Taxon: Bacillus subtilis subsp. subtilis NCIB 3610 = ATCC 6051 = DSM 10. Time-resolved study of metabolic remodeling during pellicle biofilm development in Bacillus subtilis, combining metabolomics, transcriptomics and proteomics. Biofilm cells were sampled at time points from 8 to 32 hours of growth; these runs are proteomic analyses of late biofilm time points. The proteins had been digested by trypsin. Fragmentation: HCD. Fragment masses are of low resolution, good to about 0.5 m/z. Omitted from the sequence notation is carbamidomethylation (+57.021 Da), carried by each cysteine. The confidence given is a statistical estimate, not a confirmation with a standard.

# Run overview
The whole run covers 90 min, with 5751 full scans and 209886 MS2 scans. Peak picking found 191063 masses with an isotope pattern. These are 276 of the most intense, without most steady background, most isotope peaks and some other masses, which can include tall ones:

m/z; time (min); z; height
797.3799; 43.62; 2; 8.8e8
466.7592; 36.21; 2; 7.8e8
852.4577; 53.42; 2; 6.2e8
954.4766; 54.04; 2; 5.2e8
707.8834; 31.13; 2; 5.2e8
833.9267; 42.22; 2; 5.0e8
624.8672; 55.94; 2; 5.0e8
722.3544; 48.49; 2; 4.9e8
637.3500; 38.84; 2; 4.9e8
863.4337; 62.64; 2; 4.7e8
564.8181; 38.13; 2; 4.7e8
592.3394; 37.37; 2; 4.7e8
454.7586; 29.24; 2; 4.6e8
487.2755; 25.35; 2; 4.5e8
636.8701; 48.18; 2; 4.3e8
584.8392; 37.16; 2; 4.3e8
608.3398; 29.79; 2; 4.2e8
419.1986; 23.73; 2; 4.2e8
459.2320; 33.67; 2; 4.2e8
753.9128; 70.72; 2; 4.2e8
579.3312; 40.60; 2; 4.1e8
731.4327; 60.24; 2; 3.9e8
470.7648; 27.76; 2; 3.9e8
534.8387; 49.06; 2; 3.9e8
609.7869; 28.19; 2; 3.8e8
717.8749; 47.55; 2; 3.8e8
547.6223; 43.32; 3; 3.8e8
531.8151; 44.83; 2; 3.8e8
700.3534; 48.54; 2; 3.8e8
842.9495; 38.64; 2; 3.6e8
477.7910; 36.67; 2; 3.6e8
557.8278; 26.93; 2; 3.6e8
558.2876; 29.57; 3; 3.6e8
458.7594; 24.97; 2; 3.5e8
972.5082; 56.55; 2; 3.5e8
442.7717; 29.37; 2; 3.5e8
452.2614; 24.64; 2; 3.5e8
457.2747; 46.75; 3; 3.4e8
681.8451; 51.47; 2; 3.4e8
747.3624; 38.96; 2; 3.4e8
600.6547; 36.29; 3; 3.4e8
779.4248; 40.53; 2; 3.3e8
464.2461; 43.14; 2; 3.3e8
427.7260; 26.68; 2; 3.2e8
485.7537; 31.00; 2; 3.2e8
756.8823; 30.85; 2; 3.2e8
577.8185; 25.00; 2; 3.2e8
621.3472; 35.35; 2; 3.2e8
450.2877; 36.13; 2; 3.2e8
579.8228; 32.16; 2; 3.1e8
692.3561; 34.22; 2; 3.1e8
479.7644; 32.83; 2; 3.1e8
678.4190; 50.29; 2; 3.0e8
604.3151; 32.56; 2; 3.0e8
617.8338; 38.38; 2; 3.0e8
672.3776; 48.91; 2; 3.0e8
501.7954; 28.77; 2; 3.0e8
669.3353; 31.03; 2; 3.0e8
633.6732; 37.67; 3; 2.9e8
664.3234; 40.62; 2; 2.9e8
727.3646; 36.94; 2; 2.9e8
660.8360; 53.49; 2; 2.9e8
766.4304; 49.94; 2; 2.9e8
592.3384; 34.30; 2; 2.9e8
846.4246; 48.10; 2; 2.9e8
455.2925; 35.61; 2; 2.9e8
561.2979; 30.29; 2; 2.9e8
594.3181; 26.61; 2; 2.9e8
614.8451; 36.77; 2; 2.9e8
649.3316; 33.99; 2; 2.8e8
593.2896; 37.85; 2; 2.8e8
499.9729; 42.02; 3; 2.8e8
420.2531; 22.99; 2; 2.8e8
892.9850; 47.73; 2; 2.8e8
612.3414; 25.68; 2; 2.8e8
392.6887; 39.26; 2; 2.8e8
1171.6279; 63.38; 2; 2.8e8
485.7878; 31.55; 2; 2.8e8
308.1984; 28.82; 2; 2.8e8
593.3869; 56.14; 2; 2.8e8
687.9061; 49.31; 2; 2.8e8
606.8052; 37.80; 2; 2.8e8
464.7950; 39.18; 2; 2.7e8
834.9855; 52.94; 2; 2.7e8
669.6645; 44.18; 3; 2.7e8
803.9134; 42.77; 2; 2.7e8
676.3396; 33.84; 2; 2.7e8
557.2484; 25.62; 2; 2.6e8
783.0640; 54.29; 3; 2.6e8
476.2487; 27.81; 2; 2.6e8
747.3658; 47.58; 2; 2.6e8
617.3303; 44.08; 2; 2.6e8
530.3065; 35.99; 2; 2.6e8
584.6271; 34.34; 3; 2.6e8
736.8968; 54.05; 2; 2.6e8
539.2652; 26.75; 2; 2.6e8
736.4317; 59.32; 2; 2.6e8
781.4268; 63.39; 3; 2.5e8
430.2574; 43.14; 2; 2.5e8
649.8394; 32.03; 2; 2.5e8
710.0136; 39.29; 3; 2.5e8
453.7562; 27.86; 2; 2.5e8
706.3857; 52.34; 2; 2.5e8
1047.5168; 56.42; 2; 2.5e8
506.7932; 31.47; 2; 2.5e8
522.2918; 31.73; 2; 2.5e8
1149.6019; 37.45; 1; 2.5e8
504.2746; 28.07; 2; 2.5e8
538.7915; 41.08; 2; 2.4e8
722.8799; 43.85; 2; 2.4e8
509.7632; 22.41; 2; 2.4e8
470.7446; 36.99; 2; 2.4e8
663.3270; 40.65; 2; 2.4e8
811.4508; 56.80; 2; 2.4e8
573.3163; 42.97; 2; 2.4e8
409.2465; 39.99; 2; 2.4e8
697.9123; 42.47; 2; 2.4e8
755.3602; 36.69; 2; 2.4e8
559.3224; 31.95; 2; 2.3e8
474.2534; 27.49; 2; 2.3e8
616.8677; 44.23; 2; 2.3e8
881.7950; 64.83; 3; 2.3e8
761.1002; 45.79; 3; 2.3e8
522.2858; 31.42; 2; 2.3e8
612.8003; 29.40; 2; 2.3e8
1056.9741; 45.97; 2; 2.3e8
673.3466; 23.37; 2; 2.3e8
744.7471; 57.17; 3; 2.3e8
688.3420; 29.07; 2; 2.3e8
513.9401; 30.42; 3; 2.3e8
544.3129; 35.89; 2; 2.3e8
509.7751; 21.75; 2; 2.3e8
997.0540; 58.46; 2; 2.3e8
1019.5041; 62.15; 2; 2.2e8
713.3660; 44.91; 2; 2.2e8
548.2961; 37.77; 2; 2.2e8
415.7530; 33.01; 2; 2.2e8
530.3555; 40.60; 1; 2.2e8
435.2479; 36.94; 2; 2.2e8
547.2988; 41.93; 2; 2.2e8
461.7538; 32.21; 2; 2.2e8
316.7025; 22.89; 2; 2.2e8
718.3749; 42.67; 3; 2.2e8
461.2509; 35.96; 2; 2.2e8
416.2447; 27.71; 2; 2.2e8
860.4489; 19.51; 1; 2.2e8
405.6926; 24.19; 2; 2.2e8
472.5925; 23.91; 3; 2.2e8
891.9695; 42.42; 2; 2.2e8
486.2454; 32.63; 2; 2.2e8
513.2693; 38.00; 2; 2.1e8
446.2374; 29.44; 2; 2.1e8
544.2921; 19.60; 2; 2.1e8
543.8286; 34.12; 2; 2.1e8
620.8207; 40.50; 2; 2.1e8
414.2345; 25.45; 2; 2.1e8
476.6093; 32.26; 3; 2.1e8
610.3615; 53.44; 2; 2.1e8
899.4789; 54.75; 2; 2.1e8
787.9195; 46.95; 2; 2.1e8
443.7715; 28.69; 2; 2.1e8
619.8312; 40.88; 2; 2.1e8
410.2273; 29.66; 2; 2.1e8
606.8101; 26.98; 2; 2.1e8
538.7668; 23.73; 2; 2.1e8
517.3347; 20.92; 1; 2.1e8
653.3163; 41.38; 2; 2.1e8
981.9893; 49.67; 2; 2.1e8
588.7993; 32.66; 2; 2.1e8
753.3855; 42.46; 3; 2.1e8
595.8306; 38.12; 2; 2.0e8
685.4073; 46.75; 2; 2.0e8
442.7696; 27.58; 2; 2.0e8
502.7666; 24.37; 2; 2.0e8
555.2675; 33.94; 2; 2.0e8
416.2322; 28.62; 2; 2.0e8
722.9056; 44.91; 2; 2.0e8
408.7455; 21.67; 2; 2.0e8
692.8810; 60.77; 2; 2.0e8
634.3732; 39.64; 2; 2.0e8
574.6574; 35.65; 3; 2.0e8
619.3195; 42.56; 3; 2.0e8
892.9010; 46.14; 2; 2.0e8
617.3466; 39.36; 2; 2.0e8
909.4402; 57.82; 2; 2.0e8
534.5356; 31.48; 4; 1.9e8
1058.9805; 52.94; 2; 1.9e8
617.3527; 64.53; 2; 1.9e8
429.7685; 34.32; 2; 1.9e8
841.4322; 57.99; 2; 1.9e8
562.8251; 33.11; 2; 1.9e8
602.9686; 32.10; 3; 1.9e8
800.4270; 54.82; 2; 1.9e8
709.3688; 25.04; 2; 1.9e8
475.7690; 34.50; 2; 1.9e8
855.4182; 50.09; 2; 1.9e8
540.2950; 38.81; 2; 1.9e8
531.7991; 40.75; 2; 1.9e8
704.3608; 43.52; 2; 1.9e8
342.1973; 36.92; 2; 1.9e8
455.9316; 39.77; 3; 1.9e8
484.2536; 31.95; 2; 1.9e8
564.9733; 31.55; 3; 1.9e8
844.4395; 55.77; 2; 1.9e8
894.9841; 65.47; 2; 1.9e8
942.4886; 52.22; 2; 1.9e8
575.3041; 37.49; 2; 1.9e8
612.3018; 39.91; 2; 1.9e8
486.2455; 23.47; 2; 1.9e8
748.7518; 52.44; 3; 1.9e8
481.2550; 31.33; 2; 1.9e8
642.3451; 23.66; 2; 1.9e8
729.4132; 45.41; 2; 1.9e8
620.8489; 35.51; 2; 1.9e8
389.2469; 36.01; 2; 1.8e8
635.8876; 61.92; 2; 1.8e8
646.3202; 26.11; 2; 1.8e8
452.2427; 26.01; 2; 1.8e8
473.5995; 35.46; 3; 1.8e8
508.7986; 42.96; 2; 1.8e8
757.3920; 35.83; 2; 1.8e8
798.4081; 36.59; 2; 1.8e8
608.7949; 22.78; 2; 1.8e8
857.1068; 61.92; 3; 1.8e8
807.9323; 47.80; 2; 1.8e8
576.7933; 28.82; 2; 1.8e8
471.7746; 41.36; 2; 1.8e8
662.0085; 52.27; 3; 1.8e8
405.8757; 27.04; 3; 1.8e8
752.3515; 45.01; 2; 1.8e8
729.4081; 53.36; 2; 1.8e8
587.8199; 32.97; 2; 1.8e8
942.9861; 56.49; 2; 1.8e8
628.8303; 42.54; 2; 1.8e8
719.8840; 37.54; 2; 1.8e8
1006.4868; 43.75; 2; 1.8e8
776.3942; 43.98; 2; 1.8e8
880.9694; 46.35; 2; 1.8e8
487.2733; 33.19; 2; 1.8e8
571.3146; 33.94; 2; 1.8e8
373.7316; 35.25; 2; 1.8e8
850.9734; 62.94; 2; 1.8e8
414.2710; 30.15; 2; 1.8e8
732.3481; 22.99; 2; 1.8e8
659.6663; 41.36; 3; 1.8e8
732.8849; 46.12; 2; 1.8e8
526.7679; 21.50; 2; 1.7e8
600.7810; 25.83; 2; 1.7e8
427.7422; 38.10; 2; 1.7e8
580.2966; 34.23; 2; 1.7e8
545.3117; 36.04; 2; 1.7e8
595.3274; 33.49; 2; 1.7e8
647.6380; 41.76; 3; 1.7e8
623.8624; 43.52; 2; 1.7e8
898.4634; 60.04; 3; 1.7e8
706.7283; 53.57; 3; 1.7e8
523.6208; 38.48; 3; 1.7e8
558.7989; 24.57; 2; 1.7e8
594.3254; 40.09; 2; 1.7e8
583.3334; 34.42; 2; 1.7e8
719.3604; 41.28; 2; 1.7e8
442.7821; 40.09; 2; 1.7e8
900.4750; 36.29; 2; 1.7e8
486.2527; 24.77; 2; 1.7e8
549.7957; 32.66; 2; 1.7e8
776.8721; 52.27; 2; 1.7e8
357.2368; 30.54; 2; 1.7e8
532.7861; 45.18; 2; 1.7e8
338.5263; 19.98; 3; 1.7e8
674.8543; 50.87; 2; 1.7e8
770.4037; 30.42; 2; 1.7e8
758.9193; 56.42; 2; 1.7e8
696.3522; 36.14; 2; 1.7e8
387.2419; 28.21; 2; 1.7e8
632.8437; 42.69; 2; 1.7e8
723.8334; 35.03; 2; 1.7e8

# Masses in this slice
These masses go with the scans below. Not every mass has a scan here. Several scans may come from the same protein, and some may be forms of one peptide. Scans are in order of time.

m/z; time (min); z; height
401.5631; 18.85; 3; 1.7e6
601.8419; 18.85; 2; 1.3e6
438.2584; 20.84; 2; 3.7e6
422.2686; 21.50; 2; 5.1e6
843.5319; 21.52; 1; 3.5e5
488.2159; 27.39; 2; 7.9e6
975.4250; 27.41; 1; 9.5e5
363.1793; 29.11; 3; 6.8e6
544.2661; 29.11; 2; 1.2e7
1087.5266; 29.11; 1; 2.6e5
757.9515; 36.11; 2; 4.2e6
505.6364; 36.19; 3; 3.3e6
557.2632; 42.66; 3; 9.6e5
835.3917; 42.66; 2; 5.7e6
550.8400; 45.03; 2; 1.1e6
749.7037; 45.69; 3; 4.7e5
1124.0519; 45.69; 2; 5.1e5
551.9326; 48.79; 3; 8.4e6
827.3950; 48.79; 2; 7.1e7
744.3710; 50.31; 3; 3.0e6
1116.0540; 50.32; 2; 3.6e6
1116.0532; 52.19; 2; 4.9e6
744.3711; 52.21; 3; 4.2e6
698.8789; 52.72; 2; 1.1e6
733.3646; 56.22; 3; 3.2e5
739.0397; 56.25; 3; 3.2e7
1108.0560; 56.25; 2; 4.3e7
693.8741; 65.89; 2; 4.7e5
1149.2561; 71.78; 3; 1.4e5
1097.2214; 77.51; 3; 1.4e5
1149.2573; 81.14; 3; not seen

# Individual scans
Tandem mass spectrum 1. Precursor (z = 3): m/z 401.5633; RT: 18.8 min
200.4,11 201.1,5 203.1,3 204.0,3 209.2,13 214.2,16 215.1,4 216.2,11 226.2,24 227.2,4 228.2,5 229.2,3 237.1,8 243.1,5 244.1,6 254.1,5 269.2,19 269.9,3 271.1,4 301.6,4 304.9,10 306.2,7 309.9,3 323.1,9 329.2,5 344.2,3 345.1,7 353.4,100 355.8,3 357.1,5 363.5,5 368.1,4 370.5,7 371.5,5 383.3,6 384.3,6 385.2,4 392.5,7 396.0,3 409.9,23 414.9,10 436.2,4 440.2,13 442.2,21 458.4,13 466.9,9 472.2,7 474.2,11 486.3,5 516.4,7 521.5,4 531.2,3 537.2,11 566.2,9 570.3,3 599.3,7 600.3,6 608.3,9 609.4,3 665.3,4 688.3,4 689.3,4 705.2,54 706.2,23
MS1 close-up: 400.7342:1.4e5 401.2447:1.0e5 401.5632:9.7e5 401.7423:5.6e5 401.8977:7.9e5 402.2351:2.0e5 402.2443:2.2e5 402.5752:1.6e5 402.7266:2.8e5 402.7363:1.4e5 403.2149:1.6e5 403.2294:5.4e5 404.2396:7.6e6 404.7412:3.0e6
Annotation: y4^2 = 269.2; b3 = 271.1; y5^2 = 304.9; y6^2 = 353.4; y7^2 = 409.9; y8^2 = 466.9; y4 = 537.2; y5 = 608.3; y5+i = 609.4; y6 = 705.2; y6+i = 706.2
Leading candidate: GNVNIPAHPKR (confidence 0.99)

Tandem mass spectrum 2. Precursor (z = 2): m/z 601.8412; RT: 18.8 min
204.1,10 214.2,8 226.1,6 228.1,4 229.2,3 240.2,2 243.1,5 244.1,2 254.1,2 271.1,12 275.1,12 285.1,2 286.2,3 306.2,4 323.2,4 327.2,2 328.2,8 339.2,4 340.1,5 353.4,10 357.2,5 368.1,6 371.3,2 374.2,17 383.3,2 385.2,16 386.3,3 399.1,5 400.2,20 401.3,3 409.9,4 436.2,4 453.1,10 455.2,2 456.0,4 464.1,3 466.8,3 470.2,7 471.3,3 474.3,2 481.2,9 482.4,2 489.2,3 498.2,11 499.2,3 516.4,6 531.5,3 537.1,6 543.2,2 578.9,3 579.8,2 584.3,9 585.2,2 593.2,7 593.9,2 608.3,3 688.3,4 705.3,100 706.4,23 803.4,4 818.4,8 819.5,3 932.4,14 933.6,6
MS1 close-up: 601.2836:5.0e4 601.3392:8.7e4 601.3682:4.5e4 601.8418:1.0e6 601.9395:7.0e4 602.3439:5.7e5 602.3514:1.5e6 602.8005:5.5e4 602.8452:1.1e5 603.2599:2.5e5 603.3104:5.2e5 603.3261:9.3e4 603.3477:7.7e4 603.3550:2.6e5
Same neutral mass as scan 1, at another charge and at about the same time. The peaks in common include scan 1's b3, y4, y5, y6 and y6^2.
Annotation: a3 = 243.1; b3-NH3 = 254.1; b3 = 271.1; y2-H2O = 285.1; y2-NH3 = 286.2; y6^2 = 353.4; a4 = 357.2; b4-NH3 = 368.1; b4 = 385.2; b4+i = 386.3; y3 = 400.2; y3+i = 401.3; b5-NH3 = 481.2; b5 = 498.2; b5+i = 499.2; y4 = 537.1; y5 = 608.3; y6 = 705.3; y6+i = 706.4; b8 = 803.4; y7 = 818.4; y7+i = 819.5; y8 = 932.4; y8+i = 933.6
Leading candidate: GNVNIPAHPKR (confidence 0.99)

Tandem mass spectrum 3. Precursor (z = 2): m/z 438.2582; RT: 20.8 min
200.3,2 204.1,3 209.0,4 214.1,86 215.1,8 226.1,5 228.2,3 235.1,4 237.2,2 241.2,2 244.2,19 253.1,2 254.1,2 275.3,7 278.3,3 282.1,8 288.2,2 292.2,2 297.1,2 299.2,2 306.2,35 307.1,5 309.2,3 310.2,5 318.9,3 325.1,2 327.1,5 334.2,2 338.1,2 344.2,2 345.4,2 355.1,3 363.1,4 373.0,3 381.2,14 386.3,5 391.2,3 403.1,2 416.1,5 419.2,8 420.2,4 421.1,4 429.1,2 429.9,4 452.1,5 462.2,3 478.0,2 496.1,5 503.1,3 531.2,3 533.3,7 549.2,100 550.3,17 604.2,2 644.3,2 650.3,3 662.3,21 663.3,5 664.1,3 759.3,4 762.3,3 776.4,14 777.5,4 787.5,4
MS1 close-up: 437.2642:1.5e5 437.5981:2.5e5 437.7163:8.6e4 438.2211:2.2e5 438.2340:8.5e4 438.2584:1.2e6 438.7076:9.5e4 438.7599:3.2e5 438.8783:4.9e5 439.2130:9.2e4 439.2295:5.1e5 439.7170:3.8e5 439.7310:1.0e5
Annotation: b2 = 214.1; y2-H2O = 226.1; y2 = 244.2; a3 = 299.2; b3-H2O = 309.2; b3-NH3 = 310.2; b3 = 327.1; y3 = 381.2; y4 = 452.1; y5 = 549.2; y5+i = 550.3; y6 = 662.3; y6+i = 663.3; y7-NH3 = 759.3; y7 = 776.4; y7+i = 777.5
Leading candidate: VNIPAHPK (confidence 0.99)

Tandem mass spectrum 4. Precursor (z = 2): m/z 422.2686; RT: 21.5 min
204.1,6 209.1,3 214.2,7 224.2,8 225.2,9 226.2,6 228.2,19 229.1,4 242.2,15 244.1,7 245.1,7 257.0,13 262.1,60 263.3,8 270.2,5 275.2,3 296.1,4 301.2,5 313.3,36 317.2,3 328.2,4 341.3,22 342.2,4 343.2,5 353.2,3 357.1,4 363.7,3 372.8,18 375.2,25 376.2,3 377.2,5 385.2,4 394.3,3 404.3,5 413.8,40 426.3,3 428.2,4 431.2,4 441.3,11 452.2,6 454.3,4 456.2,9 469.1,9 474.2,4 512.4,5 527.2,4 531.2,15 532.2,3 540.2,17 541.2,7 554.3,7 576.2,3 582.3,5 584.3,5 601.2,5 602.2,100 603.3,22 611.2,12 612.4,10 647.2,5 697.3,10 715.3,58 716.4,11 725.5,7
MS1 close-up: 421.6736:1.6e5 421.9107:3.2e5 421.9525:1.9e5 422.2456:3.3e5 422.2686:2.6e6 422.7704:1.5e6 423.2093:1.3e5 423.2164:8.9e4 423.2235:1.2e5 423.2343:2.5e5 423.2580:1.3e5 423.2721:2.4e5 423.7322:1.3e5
Annotation: a2 = 214.2; b2-H2O = 224.2; b2-NH3 = 225.2; b2 = 242.2; y2 = 262.1; b3-NH3 = 296.1; b3 = 313.3; b4-NH3 = 353.2; y3-H2O = 357.1; y3 = 375.2; y3+i = 376.2; b5-NH3 = 452.2; y4-H2O = 456.2; b5 = 469.1; y4 = 474.2; y5 = 531.2; y5+i = 532.2; b6 = 582.3; y6-H2O = 584.3; y6 = 602.2; y6+i = 603.3; b7 = 697.3; y7 = 715.3; y7+i = 716.4
Leading candidate: KIAGVIDK (confidence 0.99)

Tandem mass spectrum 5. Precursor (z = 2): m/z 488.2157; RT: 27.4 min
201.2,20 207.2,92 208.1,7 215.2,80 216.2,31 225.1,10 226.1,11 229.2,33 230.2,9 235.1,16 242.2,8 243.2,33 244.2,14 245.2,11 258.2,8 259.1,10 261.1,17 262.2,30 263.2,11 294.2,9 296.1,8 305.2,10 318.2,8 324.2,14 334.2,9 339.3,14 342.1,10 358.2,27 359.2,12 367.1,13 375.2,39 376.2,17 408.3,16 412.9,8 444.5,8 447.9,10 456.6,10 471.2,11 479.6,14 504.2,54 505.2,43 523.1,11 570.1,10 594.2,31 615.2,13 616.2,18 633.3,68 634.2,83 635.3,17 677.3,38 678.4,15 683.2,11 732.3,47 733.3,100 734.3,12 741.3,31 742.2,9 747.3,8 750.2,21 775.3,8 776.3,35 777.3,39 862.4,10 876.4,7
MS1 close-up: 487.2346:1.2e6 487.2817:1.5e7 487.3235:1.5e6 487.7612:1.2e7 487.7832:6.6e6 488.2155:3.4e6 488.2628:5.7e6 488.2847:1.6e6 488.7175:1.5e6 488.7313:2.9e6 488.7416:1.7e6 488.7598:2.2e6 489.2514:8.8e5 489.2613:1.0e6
Annotation: a2 = 207.2; b2 = 235.1; y2-H2O = 243.2; y2 = 261.1; y4^2 = 262.2; y3 = 408.3; y7^2 = 444.5; y4 = 523.1; y5 = 594.2; y6 = 741.3; y6+i = 742.2
Leading candidate: SFM(ox)ADFNK (confidence 0.99)

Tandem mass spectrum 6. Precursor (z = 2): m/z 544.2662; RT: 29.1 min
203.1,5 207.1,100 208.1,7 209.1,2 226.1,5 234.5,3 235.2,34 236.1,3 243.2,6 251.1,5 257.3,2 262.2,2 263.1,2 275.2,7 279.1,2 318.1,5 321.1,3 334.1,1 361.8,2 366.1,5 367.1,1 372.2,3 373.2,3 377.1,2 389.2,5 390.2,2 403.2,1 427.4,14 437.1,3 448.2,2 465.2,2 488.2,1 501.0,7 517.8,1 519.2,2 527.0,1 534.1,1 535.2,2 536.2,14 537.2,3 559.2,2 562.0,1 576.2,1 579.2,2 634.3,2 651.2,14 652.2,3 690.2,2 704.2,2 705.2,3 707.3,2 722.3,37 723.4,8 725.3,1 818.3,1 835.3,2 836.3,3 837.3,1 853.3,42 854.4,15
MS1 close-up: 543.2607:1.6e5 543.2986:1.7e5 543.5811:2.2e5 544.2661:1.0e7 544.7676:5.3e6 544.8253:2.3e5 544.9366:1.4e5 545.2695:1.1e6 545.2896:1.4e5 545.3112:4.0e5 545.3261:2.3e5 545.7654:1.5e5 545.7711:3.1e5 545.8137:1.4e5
Annotation: a2 = 207.1; b2 = 235.2; y2 = 275.2; y6^2 = 361.8; b3 = 366.1; b3+i = 367.1; y3-NH3 = 372.2; y3 = 389.2; y7^2 = 427.4; b4 = 437.1; y4-NH3 = 519.2; y4 = 536.2; y4+i = 537.2; y5 = 651.2; y5+i = 652.2; y6-NH3 = 705.2; y6 = 722.3; y6+i = 723.4; y7-NH3 = 836.3; y7-NH3+i = 837.3; y7 = 853.3; y7+i = 854.4
Leading candidate: SFMADFNKK (confidence 0.99)

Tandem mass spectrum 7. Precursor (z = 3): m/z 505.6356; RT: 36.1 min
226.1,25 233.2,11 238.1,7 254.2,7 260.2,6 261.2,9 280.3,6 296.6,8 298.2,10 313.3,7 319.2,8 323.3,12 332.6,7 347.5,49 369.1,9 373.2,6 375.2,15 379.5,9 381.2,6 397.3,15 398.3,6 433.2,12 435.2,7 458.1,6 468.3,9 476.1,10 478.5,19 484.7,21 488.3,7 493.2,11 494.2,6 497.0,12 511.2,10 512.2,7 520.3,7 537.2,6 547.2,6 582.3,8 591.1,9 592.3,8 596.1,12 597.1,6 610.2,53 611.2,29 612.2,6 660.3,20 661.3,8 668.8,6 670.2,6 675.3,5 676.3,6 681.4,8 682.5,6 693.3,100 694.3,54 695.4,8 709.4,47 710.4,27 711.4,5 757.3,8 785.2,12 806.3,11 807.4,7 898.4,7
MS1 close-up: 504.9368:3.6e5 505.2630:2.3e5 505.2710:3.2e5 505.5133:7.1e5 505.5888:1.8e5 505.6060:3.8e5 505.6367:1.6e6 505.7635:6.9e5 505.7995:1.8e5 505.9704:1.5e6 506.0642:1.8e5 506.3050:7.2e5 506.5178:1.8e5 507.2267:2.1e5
Annotation: b3 = 313.3; y3 = 319.2; y6^2 = 347.5; y4 = 433.2; b5-H2O = 493.2; b5 = 511.2; a6 = 582.3; b6-H2O = 592.3; y5 = 596.1; y5+i = 597.1; b6 = 610.2; y6-H2O = 675.3; y6 = 693.3; y6+i = 694.3; b7 = 709.4; b7+i = 710.4; y7 = 806.3; y7+i = 807.4
Leading candidate: KIAPTVVIPYNTAK (confidence 0.99)

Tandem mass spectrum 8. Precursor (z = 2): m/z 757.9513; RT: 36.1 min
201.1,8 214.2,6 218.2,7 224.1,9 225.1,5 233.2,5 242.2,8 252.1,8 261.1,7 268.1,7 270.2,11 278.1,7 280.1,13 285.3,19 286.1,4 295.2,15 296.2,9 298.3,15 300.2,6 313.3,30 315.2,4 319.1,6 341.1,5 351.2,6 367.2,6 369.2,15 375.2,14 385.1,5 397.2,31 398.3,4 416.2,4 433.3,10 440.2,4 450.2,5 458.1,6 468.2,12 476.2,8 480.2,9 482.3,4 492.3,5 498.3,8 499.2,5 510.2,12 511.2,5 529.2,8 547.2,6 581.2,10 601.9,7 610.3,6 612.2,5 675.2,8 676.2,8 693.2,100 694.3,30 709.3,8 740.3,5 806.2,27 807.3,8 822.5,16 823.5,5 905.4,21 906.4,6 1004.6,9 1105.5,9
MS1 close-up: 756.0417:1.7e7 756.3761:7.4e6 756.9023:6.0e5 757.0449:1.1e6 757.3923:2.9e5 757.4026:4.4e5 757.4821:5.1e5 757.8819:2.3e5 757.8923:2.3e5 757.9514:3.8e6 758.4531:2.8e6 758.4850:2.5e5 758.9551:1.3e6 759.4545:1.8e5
The same neutral mass as scan 7, in a different charge state and at about the same time. The peaks in common include that scan's b3, b6, b7, y3, y4, y6 and y7.
Annotation: y2-NH3 = 201.1; a2 = 214.2; y2 = 218.2; b2-H2O = 224.1; b2 = 242.2; a3 = 285.3; b3-H2O = 295.2; b3 = 313.3; y3 = 319.1; y4-NH3 = 416.2; y4 = 433.3; y11^2 = 601.9; b6 = 610.3; y6 = 693.2; y6+i = 694.3; b7 = 709.3; y7 = 806.2; y7+i = 807.3; b8 = 822.5; b8+i = 823.5; y8 = 905.4; y8+i = 906.4; y9 = 1004.6; y10 = 1105.5
Leading candidate: KIAPTVVIPYNTAK (confidence 0.99)

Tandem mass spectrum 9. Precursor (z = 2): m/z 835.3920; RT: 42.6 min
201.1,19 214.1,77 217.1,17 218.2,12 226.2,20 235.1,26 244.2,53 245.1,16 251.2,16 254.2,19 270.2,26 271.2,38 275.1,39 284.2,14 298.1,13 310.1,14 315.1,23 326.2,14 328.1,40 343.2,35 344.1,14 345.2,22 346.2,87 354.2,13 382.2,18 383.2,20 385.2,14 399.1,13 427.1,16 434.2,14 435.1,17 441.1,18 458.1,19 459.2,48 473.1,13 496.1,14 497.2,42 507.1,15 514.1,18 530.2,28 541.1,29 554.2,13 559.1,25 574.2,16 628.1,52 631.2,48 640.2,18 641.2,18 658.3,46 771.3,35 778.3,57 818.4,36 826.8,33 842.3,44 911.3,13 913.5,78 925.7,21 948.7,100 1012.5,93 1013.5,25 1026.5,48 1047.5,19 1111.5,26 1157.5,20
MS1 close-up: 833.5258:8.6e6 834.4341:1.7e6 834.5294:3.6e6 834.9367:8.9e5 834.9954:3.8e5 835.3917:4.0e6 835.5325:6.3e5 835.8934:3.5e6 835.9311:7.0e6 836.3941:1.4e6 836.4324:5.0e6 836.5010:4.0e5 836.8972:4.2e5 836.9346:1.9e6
Annotation: y2-NH3 = 201.1; b2 = 214.1; y2 = 218.2; y3 = 275.1; a3 = 315.1; b3-NH3 = 326.2; y4-H2O = 328.1; b3 = 343.2; y4 = 346.2; b4-NH3 = 441.1; b4 = 458.1; y5 = 459.2; b5-H2O = 541.1; b5 = 559.1; y6 = 574.2; b6-H2O = 640.2; b6-NH3 = 641.2; b6 = 658.3; y8 = 778.3; y10 = 1012.5; y10+i = 1013.5; y11 = 1111.5
Leading candidate: NVEDTVSM(ox)FGDIAGAK (confidence 0.99)

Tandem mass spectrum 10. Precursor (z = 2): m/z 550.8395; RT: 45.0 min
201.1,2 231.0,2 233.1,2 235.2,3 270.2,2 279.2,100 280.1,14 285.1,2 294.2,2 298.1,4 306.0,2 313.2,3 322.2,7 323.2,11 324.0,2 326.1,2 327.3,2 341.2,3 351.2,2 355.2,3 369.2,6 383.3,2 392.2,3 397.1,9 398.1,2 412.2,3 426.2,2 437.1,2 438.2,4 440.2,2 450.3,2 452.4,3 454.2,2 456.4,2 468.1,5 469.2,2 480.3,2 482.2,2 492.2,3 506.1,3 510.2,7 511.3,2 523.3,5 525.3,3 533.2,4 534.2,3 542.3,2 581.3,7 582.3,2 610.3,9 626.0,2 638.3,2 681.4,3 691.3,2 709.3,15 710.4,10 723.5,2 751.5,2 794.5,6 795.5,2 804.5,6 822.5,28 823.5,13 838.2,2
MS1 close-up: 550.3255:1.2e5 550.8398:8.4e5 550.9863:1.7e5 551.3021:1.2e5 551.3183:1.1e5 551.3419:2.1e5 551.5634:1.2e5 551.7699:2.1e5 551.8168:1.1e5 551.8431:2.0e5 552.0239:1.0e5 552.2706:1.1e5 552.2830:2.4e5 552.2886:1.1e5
Relative to scan 7, this peptide measures about 414.22 Da lighter. Shared peaks include scan 7's b3, b6 and b7. Shifted by that mass: that scan's y6 to 279.2 (y2 here).
Annotation: y2 = 279.2; b3 = 313.2; b6 = 610.3; b7 = 709.3; b8-H2O = 804.5; b8 = 822.5; b8+i = 823.5
Leading candidate: KIAPTVVIPY (confidence 0.98)

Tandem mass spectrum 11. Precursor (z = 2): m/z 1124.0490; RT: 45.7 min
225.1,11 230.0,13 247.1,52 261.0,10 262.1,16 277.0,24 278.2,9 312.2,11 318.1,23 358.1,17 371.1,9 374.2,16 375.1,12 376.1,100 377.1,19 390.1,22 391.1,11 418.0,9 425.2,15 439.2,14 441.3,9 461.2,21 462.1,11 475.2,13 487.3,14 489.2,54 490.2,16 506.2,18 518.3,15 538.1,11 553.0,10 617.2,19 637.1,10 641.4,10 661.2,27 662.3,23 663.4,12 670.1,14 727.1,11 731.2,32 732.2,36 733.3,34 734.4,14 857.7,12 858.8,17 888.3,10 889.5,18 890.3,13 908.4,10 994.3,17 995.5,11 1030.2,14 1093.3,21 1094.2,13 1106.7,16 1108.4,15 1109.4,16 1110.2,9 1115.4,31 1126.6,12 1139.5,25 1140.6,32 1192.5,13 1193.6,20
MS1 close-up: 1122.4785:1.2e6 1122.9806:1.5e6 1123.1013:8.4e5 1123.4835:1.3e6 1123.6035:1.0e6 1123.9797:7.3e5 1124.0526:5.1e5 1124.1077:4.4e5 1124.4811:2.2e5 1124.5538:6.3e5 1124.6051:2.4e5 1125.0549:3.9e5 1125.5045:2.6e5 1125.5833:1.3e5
Annotation: b2 = 247.1; y2 = 262.1; b3-H2O = 358.1; b3 = 376.1; b3+i = 377.1; a4 = 461.2; y4 = 475.2; b4 = 489.2; b4+i = 490.2; b5 = 617.2; y6 = 733.3; y6+i = 734.4; y8 = 994.3; y8+i = 995.5; y9 = 1093.3; y9+i = 1094.2; precursor-H2O^2 = 1115.4; a10 = 1126.6; y10 = 1192.5
Leading candidate: VM(ox)ELQPDLIVVM(ox)NEENVDK (confidence 0.98)

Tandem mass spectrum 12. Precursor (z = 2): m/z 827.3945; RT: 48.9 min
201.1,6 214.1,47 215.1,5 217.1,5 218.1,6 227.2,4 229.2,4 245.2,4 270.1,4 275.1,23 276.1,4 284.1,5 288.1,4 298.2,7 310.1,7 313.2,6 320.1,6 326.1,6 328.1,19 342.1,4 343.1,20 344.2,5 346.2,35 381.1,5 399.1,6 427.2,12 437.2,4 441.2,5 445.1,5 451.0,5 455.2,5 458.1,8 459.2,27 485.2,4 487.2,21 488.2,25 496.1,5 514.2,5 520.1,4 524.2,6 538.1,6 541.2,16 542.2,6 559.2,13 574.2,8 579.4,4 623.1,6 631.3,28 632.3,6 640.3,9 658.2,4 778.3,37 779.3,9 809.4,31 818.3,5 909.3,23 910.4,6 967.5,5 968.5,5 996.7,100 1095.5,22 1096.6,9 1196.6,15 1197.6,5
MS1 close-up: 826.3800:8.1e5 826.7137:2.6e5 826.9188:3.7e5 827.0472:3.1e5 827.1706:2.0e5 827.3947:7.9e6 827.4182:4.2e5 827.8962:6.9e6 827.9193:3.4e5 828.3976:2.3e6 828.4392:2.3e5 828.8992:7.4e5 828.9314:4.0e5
Compared with scan 9, this peptide measures about 16.00 Da lighter. Recurring here: scan 9's b5, b6, y2, y3, y4, y5, y6 and y8. Moved by the same mass: scan 9's y10 to 996.7, y11 to 1095.5.
Annotation: y2-NH3 = 201.1; b2 = 214.1; y2 = 218.1; y3 = 275.1; b3-NH3 = 326.1; y4-H2O = 328.1; b3 = 343.1; y4 = 346.2; y9^2 = 455.2; b4 = 458.1; y5 = 459.2; b5-H2O = 541.2; b5 = 559.2; y6 = 574.2; y7 = 631.3; y7+i = 632.3; b6-H2O = 640.3; b6 = 658.2; y8 = 778.3; y8+i = 779.3; precursor-H2O^2 = 818.3; y9 = 909.3; y9+i = 910.4; y10 = 996.7; y11 = 1095.5; y11+i = 1096.6; y12 = 1196.6; y12+i = 1197.6
Leading candidate: NVEDTVSMFGDIAGAK (confidence 0.99)

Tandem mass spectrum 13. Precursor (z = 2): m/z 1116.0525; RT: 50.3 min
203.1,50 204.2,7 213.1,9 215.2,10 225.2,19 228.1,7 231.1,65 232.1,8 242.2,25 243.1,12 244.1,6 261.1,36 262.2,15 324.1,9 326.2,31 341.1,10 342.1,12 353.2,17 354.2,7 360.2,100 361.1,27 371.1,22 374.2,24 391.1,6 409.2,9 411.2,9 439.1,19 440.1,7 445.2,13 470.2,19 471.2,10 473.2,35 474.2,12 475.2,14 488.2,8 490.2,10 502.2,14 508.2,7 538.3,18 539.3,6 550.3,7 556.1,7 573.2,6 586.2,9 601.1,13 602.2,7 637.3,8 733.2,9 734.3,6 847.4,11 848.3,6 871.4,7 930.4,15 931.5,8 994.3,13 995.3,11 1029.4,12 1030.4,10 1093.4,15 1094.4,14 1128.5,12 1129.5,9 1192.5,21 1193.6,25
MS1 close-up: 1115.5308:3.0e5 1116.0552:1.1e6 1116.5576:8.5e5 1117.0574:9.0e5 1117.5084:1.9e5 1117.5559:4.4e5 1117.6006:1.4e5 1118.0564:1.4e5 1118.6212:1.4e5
Compared with scan 11, this peptide measures about 15.99 Da lighter. The peaks in common include that scan's y4, y6, y8, y9 and y10. Shifted by that mass: scan 11's b2 to 231.1, b3 to 360.2, b4 to 473.2, b5 to 601.1.
Annotation: a2 = 203.1; b2-H2O = 213.1; b2 = 231.1; b3-H2O = 342.1; b3 = 360.2; a4 = 445.2; b4 = 473.2; b4+i = 474.2; y4 = 475.2; a5 = 573.2; y5-H2O = 586.2; b5 = 601.1; b5+i = 602.2; y6 = 733.2; y7 = 847.4; y7+i = 848.3; y8 = 994.3; y8+i = 995.3; y9 = 1093.4; y10 = 1192.5
Leading candidate: VMELQPDLIVVM(ox)NEENVDK (confidence 0.99)

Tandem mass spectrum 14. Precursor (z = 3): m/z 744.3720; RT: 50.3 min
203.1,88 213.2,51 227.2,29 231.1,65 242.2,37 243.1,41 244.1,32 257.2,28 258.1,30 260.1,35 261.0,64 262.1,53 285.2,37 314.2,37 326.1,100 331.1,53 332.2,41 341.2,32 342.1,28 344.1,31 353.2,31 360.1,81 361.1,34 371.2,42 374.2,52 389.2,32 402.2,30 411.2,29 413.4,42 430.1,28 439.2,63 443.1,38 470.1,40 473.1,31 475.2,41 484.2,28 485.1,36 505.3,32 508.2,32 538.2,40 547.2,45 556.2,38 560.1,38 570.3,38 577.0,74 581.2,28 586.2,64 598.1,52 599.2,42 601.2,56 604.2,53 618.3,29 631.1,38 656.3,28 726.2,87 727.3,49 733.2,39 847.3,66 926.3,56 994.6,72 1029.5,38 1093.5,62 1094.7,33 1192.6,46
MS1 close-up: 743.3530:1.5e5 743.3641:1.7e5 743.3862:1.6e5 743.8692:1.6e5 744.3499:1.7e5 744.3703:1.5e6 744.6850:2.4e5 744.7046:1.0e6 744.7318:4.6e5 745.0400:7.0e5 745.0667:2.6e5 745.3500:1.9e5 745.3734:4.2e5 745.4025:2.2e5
The same neutral mass as scan 13, at another charge and at about the same time. The peaks in common include scan 13's b4, b5, y4, y6, y7, y8, y9 and y10.
Annotation: a2 = 203.1; b2 = 231.1; b3 = 360.1; b4 = 473.1; y4 = 475.2; y9^2 = 547.2; b10^2 = 570.3; b5 = 601.2; y5 = 604.2; y6 = 733.2; y7 = 847.3; y8 = 994.6; y9 = 1093.5; y10 = 1192.6
Leading candidate: VMELQPDLIVVM(ox)NEENVDK (confidence 0.99)

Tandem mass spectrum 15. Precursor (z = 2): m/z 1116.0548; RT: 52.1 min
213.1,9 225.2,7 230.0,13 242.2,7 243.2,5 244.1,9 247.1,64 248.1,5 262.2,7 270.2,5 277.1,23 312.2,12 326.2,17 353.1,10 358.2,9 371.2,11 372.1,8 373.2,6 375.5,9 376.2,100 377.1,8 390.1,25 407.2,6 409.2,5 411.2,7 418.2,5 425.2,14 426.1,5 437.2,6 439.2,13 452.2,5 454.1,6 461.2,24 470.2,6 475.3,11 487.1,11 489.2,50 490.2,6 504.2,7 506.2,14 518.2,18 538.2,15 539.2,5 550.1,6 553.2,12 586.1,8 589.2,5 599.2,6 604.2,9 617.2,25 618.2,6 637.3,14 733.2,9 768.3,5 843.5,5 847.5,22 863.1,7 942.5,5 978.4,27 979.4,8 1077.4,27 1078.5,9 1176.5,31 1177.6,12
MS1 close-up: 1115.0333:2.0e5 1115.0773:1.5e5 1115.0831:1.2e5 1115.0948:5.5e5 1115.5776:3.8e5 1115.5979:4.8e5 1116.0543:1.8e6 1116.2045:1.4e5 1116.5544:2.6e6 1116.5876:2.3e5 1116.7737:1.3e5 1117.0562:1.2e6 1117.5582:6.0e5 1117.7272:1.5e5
Same neutral mass as scan 14, at another charge, but 2 min later. A modification may sit on another residue here, which would move the fragments between the two sites. Shared peaks include that scan's y4, y5 and y6.
Annotation: b2-NH3 = 230.0; y2-H2O = 244.1; b2 = 247.1; y2 = 262.2; b3-H2O = 358.2; b3 = 376.2; b3+i = 377.1; a4 = 461.2; y4 = 475.3; b4 = 489.2; b4+i = 490.2; y5-H2O = 586.1; b5-H2O = 599.2; y5 = 604.2; b5 = 617.2; b5+i = 618.2; y6 = 733.2; b8 = 942.5; y8 = 978.4; y8+i = 979.4; y9 = 1077.4; y9+i = 1078.5; y10 = 1176.5; y10+i = 1177.6
Leading candidate: VM(ox)ELQPDLIVVMNEENVDK (confidence 0.99)

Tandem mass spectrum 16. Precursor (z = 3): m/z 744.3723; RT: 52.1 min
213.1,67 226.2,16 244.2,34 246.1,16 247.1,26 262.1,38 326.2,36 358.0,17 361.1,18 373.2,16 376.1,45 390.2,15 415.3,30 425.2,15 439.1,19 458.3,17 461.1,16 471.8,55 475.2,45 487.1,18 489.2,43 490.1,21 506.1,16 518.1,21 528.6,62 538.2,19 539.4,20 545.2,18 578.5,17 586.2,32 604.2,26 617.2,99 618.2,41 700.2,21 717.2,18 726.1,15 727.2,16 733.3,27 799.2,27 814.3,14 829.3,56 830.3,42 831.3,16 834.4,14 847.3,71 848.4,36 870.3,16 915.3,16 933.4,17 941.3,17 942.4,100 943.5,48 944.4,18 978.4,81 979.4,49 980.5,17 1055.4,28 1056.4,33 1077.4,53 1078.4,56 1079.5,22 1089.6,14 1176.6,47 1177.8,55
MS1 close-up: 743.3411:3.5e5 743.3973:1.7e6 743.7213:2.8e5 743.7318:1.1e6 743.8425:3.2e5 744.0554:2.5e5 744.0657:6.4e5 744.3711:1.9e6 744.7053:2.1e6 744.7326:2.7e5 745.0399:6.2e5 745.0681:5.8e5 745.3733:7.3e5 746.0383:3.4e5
The same neutral mass as scan 15, in a different charge state and at about the same time. The peaks in common include scan 15's b8, y2, y4, y5, y6, y8, y9 and y10.
Annotation: b2 = 247.1; y2 = 262.1; y3 = 361.1; b3 = 376.1; y4 = 475.2; b4 = 489.2; b9^2 = 528.6; y9^2 = 539.4; y5 = 604.2; b5 = 617.2; b5+i = 618.2; y6 = 733.3; b14^2 = 814.3; b7 = 829.3; y7 = 847.3; y7+i = 848.4; b8 = 942.4; b8+i = 943.5; y8 = 978.4; y8+i = 979.4; b9 = 1055.4; y9 = 1077.4; y10 = 1176.6
Leading candidate: VM(ox)ELQPDLIVVMNEENVDK (confidence 0.99)

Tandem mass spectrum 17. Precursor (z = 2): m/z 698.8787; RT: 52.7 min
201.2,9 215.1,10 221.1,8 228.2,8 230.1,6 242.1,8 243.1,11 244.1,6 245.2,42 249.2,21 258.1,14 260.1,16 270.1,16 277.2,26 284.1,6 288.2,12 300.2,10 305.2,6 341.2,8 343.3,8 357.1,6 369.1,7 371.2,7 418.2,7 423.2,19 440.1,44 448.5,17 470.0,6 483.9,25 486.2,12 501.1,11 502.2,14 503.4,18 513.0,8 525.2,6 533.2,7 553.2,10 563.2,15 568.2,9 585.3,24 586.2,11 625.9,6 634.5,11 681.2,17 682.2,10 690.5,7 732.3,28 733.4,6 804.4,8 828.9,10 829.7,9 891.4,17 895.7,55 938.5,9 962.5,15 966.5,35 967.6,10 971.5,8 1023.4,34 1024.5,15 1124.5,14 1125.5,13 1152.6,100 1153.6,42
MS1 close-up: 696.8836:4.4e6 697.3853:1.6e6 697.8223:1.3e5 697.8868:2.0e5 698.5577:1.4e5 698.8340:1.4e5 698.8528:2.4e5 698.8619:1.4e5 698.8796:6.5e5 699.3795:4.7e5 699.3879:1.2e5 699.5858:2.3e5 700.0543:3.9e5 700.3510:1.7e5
Annotation: y2-NH3 = 228.2; a2 = 242.1; y2 = 245.2; b2 = 270.1; a3 = 341.2; b8^2 = 483.9; y5 = 502.2; b5-NH3 = 568.2; b5 = 585.3; b5+i = 586.2; b6 = 732.3; b6+i = 733.4; a8 = 938.5; b8 = 966.5; b8+i = 967.6; b9 = 1023.4; b9+i = 1024.5; b10 = 1152.6; b10+i = 1153.6
Leading candidate: RIVTDFYAGELL (confidence 0.99)

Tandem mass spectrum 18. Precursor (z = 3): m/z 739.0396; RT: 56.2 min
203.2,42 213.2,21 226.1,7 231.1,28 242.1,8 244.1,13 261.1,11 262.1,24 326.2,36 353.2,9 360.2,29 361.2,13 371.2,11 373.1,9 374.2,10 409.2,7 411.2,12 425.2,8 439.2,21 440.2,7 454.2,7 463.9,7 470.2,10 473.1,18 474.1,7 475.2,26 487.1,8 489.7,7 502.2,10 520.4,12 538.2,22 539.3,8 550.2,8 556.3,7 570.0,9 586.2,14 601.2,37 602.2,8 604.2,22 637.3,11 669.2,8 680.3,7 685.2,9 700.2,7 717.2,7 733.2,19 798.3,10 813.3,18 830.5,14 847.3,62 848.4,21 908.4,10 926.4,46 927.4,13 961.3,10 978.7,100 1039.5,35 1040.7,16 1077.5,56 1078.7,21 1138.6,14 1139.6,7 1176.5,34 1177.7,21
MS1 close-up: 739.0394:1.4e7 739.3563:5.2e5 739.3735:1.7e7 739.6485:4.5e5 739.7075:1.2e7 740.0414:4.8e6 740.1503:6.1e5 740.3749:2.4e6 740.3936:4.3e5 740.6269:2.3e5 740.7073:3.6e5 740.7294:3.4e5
Compared with scan 13, the neutral mass is about 15.99 Da lighter. Shared peaks include scan 13's b2, b3, b4, b5, y4 and y7. Shifted by that mass: scan 13's y9 to 1077.5, y10 to 1176.5.
Annotation: a2 = 203.2; b2 = 231.1; y2-H2O = 244.1; y2 = 262.1; b3 = 360.2; y3 = 361.2; b4 = 473.1; b4+i = 474.1; y4 = 475.2; y8^2 = 489.7; b9^2 = 520.4; b10^2 = 570.0; b5 = 601.2; b5+i = 602.2; y5 = 604.2; b6-H2O = 680.3; b7 = 813.3; y7 = 847.3; y7+i = 848.4; b8-H2O = 908.4; b8 = 926.4; b8+i = 927.4; b9 = 1039.5; b9+i = 1040.7; y9 = 1077.5; y9+i = 1078.7; b10 = 1138.6; b10+i = 1139.6; y10 = 1176.5; y10+i = 1177.7
Leading candidate: VMELQPDLIVVMNEENVDK (confidence 0.99)

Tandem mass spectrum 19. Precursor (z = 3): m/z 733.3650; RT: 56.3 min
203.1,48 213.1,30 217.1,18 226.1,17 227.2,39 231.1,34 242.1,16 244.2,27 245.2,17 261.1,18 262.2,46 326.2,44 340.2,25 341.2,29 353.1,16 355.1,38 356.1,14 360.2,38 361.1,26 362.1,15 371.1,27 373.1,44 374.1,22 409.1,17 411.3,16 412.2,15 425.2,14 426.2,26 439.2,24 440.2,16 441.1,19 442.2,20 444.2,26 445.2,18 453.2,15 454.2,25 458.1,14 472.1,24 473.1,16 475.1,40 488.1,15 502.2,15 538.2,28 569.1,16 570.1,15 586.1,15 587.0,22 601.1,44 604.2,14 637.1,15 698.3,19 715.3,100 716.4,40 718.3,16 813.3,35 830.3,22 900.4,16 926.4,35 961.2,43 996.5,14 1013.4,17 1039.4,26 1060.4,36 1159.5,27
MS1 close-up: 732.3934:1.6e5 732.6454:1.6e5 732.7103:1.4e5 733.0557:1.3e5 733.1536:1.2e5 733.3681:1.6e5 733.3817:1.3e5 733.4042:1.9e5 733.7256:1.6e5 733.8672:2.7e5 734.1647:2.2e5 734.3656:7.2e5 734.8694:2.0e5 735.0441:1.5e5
Annotation: a2 = 203.1; b2-H2O = 213.1; b2 = 231.1; y2 = 262.2; b3 = 360.2; y4-NH3 = 458.1; y4 = 475.1; b5 = 601.1; y5 = 604.2; y11^2 = 637.1; b6 = 698.3; b7 = 813.3; y7 = 830.3; b8 = 926.4; y8 = 961.2; b9 = 1039.4; y9 = 1060.4; y10 = 1159.5
Leading candidate: VMELQPDLIVVMN(-nh3)EENVDK (confidence 0.50); alternatively VMELQPDLIVVMNEEN(-nh3)VDK (confidence 0.20)
The site of the modification is ambiguous.

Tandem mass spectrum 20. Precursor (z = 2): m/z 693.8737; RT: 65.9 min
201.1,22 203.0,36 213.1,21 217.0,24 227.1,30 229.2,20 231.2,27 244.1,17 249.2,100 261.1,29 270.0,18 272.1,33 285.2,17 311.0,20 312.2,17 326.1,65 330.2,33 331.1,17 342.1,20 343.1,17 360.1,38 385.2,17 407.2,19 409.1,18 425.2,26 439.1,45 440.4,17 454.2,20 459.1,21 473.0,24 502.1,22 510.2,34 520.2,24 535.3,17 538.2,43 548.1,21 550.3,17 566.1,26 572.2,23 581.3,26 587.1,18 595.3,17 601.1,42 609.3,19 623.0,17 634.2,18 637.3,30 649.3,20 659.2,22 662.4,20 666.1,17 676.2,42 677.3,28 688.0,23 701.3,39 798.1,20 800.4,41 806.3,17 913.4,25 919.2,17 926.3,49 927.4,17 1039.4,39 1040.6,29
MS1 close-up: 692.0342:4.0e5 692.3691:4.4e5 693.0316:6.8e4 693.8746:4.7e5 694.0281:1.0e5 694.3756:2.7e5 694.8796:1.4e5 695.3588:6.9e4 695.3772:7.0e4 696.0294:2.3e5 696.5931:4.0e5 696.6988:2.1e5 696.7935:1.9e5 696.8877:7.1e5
Against scan 18, the neutral mass is about 828.36 Da lighter. Recurring here: that scan's b2, b3, b4, b5, b8 and b9. Shifted by that mass: that scan's y9 to 249.2 (y2 here).
Annotation: a2 = 203.0; b2-H2O = 213.1; b2 = 231.2; y2 = 249.2; y3-H2O = 330.2; b3-H2O = 342.1; b3 = 360.1; b4 = 473.0; b5 = 601.1; b8 = 926.3; b8+i = 927.4; b9 = 1039.4; b9+i = 1040.6
Leading candidate: VMELQPDLIVVM (confidence 0.98)

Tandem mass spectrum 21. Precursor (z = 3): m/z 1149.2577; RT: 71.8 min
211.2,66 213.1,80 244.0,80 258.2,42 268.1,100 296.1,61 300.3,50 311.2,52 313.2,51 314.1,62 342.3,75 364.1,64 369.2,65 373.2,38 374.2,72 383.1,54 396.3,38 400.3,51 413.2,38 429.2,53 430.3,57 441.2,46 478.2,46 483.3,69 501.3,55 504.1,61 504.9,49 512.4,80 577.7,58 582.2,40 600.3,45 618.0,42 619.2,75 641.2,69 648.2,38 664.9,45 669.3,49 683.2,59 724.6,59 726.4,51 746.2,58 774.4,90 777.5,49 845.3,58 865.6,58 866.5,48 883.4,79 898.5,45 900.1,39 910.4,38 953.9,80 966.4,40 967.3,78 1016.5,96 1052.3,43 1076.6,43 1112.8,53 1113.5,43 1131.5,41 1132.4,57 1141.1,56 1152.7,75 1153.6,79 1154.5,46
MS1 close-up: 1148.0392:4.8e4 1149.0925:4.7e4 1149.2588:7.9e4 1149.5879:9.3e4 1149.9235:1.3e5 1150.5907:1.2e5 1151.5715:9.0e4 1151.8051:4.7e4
Annotation: b3 = 369.2; y4 = 504.1; b9^2 = 512.4; b8 = 966.4; y8 = 967.3; y9 = 1153.6; y9+i = 1154.5
Leading candidate: RIVTDFYAGELLSVGANVVGSGSWSFDNPFLK (confidence 0.90)

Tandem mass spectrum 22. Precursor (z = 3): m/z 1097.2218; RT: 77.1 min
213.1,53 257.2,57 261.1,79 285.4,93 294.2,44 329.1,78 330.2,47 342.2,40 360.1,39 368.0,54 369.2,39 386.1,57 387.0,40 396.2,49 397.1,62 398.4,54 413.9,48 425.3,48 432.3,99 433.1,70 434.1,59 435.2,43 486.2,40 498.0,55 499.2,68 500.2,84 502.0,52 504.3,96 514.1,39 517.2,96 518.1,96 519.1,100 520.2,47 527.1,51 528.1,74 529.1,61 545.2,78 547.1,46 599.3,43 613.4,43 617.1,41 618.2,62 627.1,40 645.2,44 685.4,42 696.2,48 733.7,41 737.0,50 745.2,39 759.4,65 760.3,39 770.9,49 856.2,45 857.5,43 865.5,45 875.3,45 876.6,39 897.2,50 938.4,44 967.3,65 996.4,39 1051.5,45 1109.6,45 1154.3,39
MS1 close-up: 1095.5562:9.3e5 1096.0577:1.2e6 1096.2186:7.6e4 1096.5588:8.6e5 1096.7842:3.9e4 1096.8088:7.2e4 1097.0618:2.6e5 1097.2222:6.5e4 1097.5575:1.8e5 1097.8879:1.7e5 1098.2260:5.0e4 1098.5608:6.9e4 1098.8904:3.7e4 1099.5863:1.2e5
Relative to scan 21, this peptide measures about 156.11 Da lighter. The peaks in common include that scan's y4 and y8. Moved by the same mass: that scan's b3 to 213.1 (b2 here).
Annotation: b2 = 213.1; y4 = 504.3; y5 = 618.2; b17^2 = 875.3; y8 = 967.3; b9 = 996.4; b10 = 1109.6
Leading candidate: IVTDFYAGELLSVGANVVGSGSWSFDNPFLK (confidence 0.90)

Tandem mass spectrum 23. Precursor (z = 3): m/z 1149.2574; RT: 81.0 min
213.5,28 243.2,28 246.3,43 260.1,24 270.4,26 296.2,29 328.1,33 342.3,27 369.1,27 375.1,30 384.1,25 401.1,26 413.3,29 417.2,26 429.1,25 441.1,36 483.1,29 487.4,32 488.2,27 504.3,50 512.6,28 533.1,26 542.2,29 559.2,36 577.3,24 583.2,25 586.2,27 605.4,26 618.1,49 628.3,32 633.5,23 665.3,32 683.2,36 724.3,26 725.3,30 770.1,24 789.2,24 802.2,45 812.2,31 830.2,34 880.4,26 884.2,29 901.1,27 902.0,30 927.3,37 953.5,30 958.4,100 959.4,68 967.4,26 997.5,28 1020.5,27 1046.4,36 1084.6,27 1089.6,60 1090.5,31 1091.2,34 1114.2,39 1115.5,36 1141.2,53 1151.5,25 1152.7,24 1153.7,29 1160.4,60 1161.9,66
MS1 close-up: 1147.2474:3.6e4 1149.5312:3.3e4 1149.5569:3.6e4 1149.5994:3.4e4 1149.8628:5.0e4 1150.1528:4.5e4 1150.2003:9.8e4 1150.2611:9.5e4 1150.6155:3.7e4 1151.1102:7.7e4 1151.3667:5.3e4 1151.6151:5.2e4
The same precursor as scan 21, but 9 min later. Shared peaks include scan 21's b3, b9^2, y4, y8 and y9.
Annotation: y2-NH3 = 243.2; y2 = 260.1; b3 = 369.1; y4 = 504.3; b9^2 = 512.6; b11^2 = 633.5; y7 = 880.4; b18^2 = 953.5; y8 = 967.4; y21^2 = 1091.2; y9 = 1153.7
Leading candidate: RIVTDFYAGELLSVGANVVGSGSWSFDNPFLK (confidence 0.90)

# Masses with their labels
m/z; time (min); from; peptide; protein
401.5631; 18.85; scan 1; GNVNIPAHPKR; yxeB
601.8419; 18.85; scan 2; GNVNIPAHPKR; yxeB
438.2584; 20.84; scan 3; VNIPAHPK; yxeB
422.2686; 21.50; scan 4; KIAGVIDK; yxeB
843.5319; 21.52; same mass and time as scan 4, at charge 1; KIAGVIDK; yxeB
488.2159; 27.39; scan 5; SFM(ox)ADFNK; yxeB
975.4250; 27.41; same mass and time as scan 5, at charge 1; SFM(ox)ADFNK; yxeB
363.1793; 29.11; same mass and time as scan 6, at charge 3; SFMADFNKK; yxeB
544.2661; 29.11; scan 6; SFMADFNKK; yxeB
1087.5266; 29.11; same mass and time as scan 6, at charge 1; SFMADFNKK; yxeB
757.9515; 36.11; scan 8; KIAPTVVIPYNTAK; yxeB
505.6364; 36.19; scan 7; KIAPTVVIPYNTAK; yxeB
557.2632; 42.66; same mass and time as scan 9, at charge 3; NVEDTVSM(ox)FGDIAGAK; yxeB
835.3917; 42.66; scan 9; NVEDTVSM(ox)FGDIAGAK; yxeB
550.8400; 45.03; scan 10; KIAPTVVIPY; yxeB
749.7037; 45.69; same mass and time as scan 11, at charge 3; VM(ox)ELQPDLIVVM(ox)NEENVDK; yxeB
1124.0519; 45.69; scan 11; VM(ox)ELQPDLIVVM(ox)NEENVDK; yxeB
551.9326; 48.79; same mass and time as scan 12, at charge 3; NVEDTVSMFGDIAGAK; yxeB
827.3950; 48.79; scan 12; NVEDTVSMFGDIAGAK; yxeB
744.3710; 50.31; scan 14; VMELQPDLIVVM(ox)NEENVDK; yxeB
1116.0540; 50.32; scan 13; VMELQPDLIVVM(ox)NEENVDK; yxeB
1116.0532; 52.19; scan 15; VM(ox)ELQPDLIVVMNEENVDK; yxeB
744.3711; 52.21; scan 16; VM(ox)ELQPDLIVVMNEENVDK; yxeB
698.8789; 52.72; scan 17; RIVTDFYAGELL; yxeB
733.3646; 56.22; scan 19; VMELQPDLIVVMN(-nh3)EENVDK (only a guess); yxeB, if the peptide is right
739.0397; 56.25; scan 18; VMELQPDLIVVMNEENVDK; yxeB
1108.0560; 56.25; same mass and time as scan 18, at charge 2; VMELQPDLIVVMNEENVDK; yxeB
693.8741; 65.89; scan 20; VMELQPDLIVVM; yxeB
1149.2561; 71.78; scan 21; RIVTDFYAGELLSVGANVVGSGSWSFDNPFLK; yxeB
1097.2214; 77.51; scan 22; IVTDFYAGELLSVGANVVGSGSWSFDNPFLK; yxeB
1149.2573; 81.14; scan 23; RIVTDFYAGELLSVGANVVGSGSWSFDNPFLK; yxeB

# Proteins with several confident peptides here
- Scans 1, 2, 3, 4, 5, 6, 7, 8, 9, 10, 11, 12, 13, 14, 15, 16, 17, 18, 20, 21, 22 and 23: 13 peptides of Iron(3+)-hydroxamate-binding protein YxeB (yxeB, P54941). These scans cover residues 48-89, 107-125, 128-157, 162-170 and 177-184 of its 321 residues. Scan 19 may belong here too.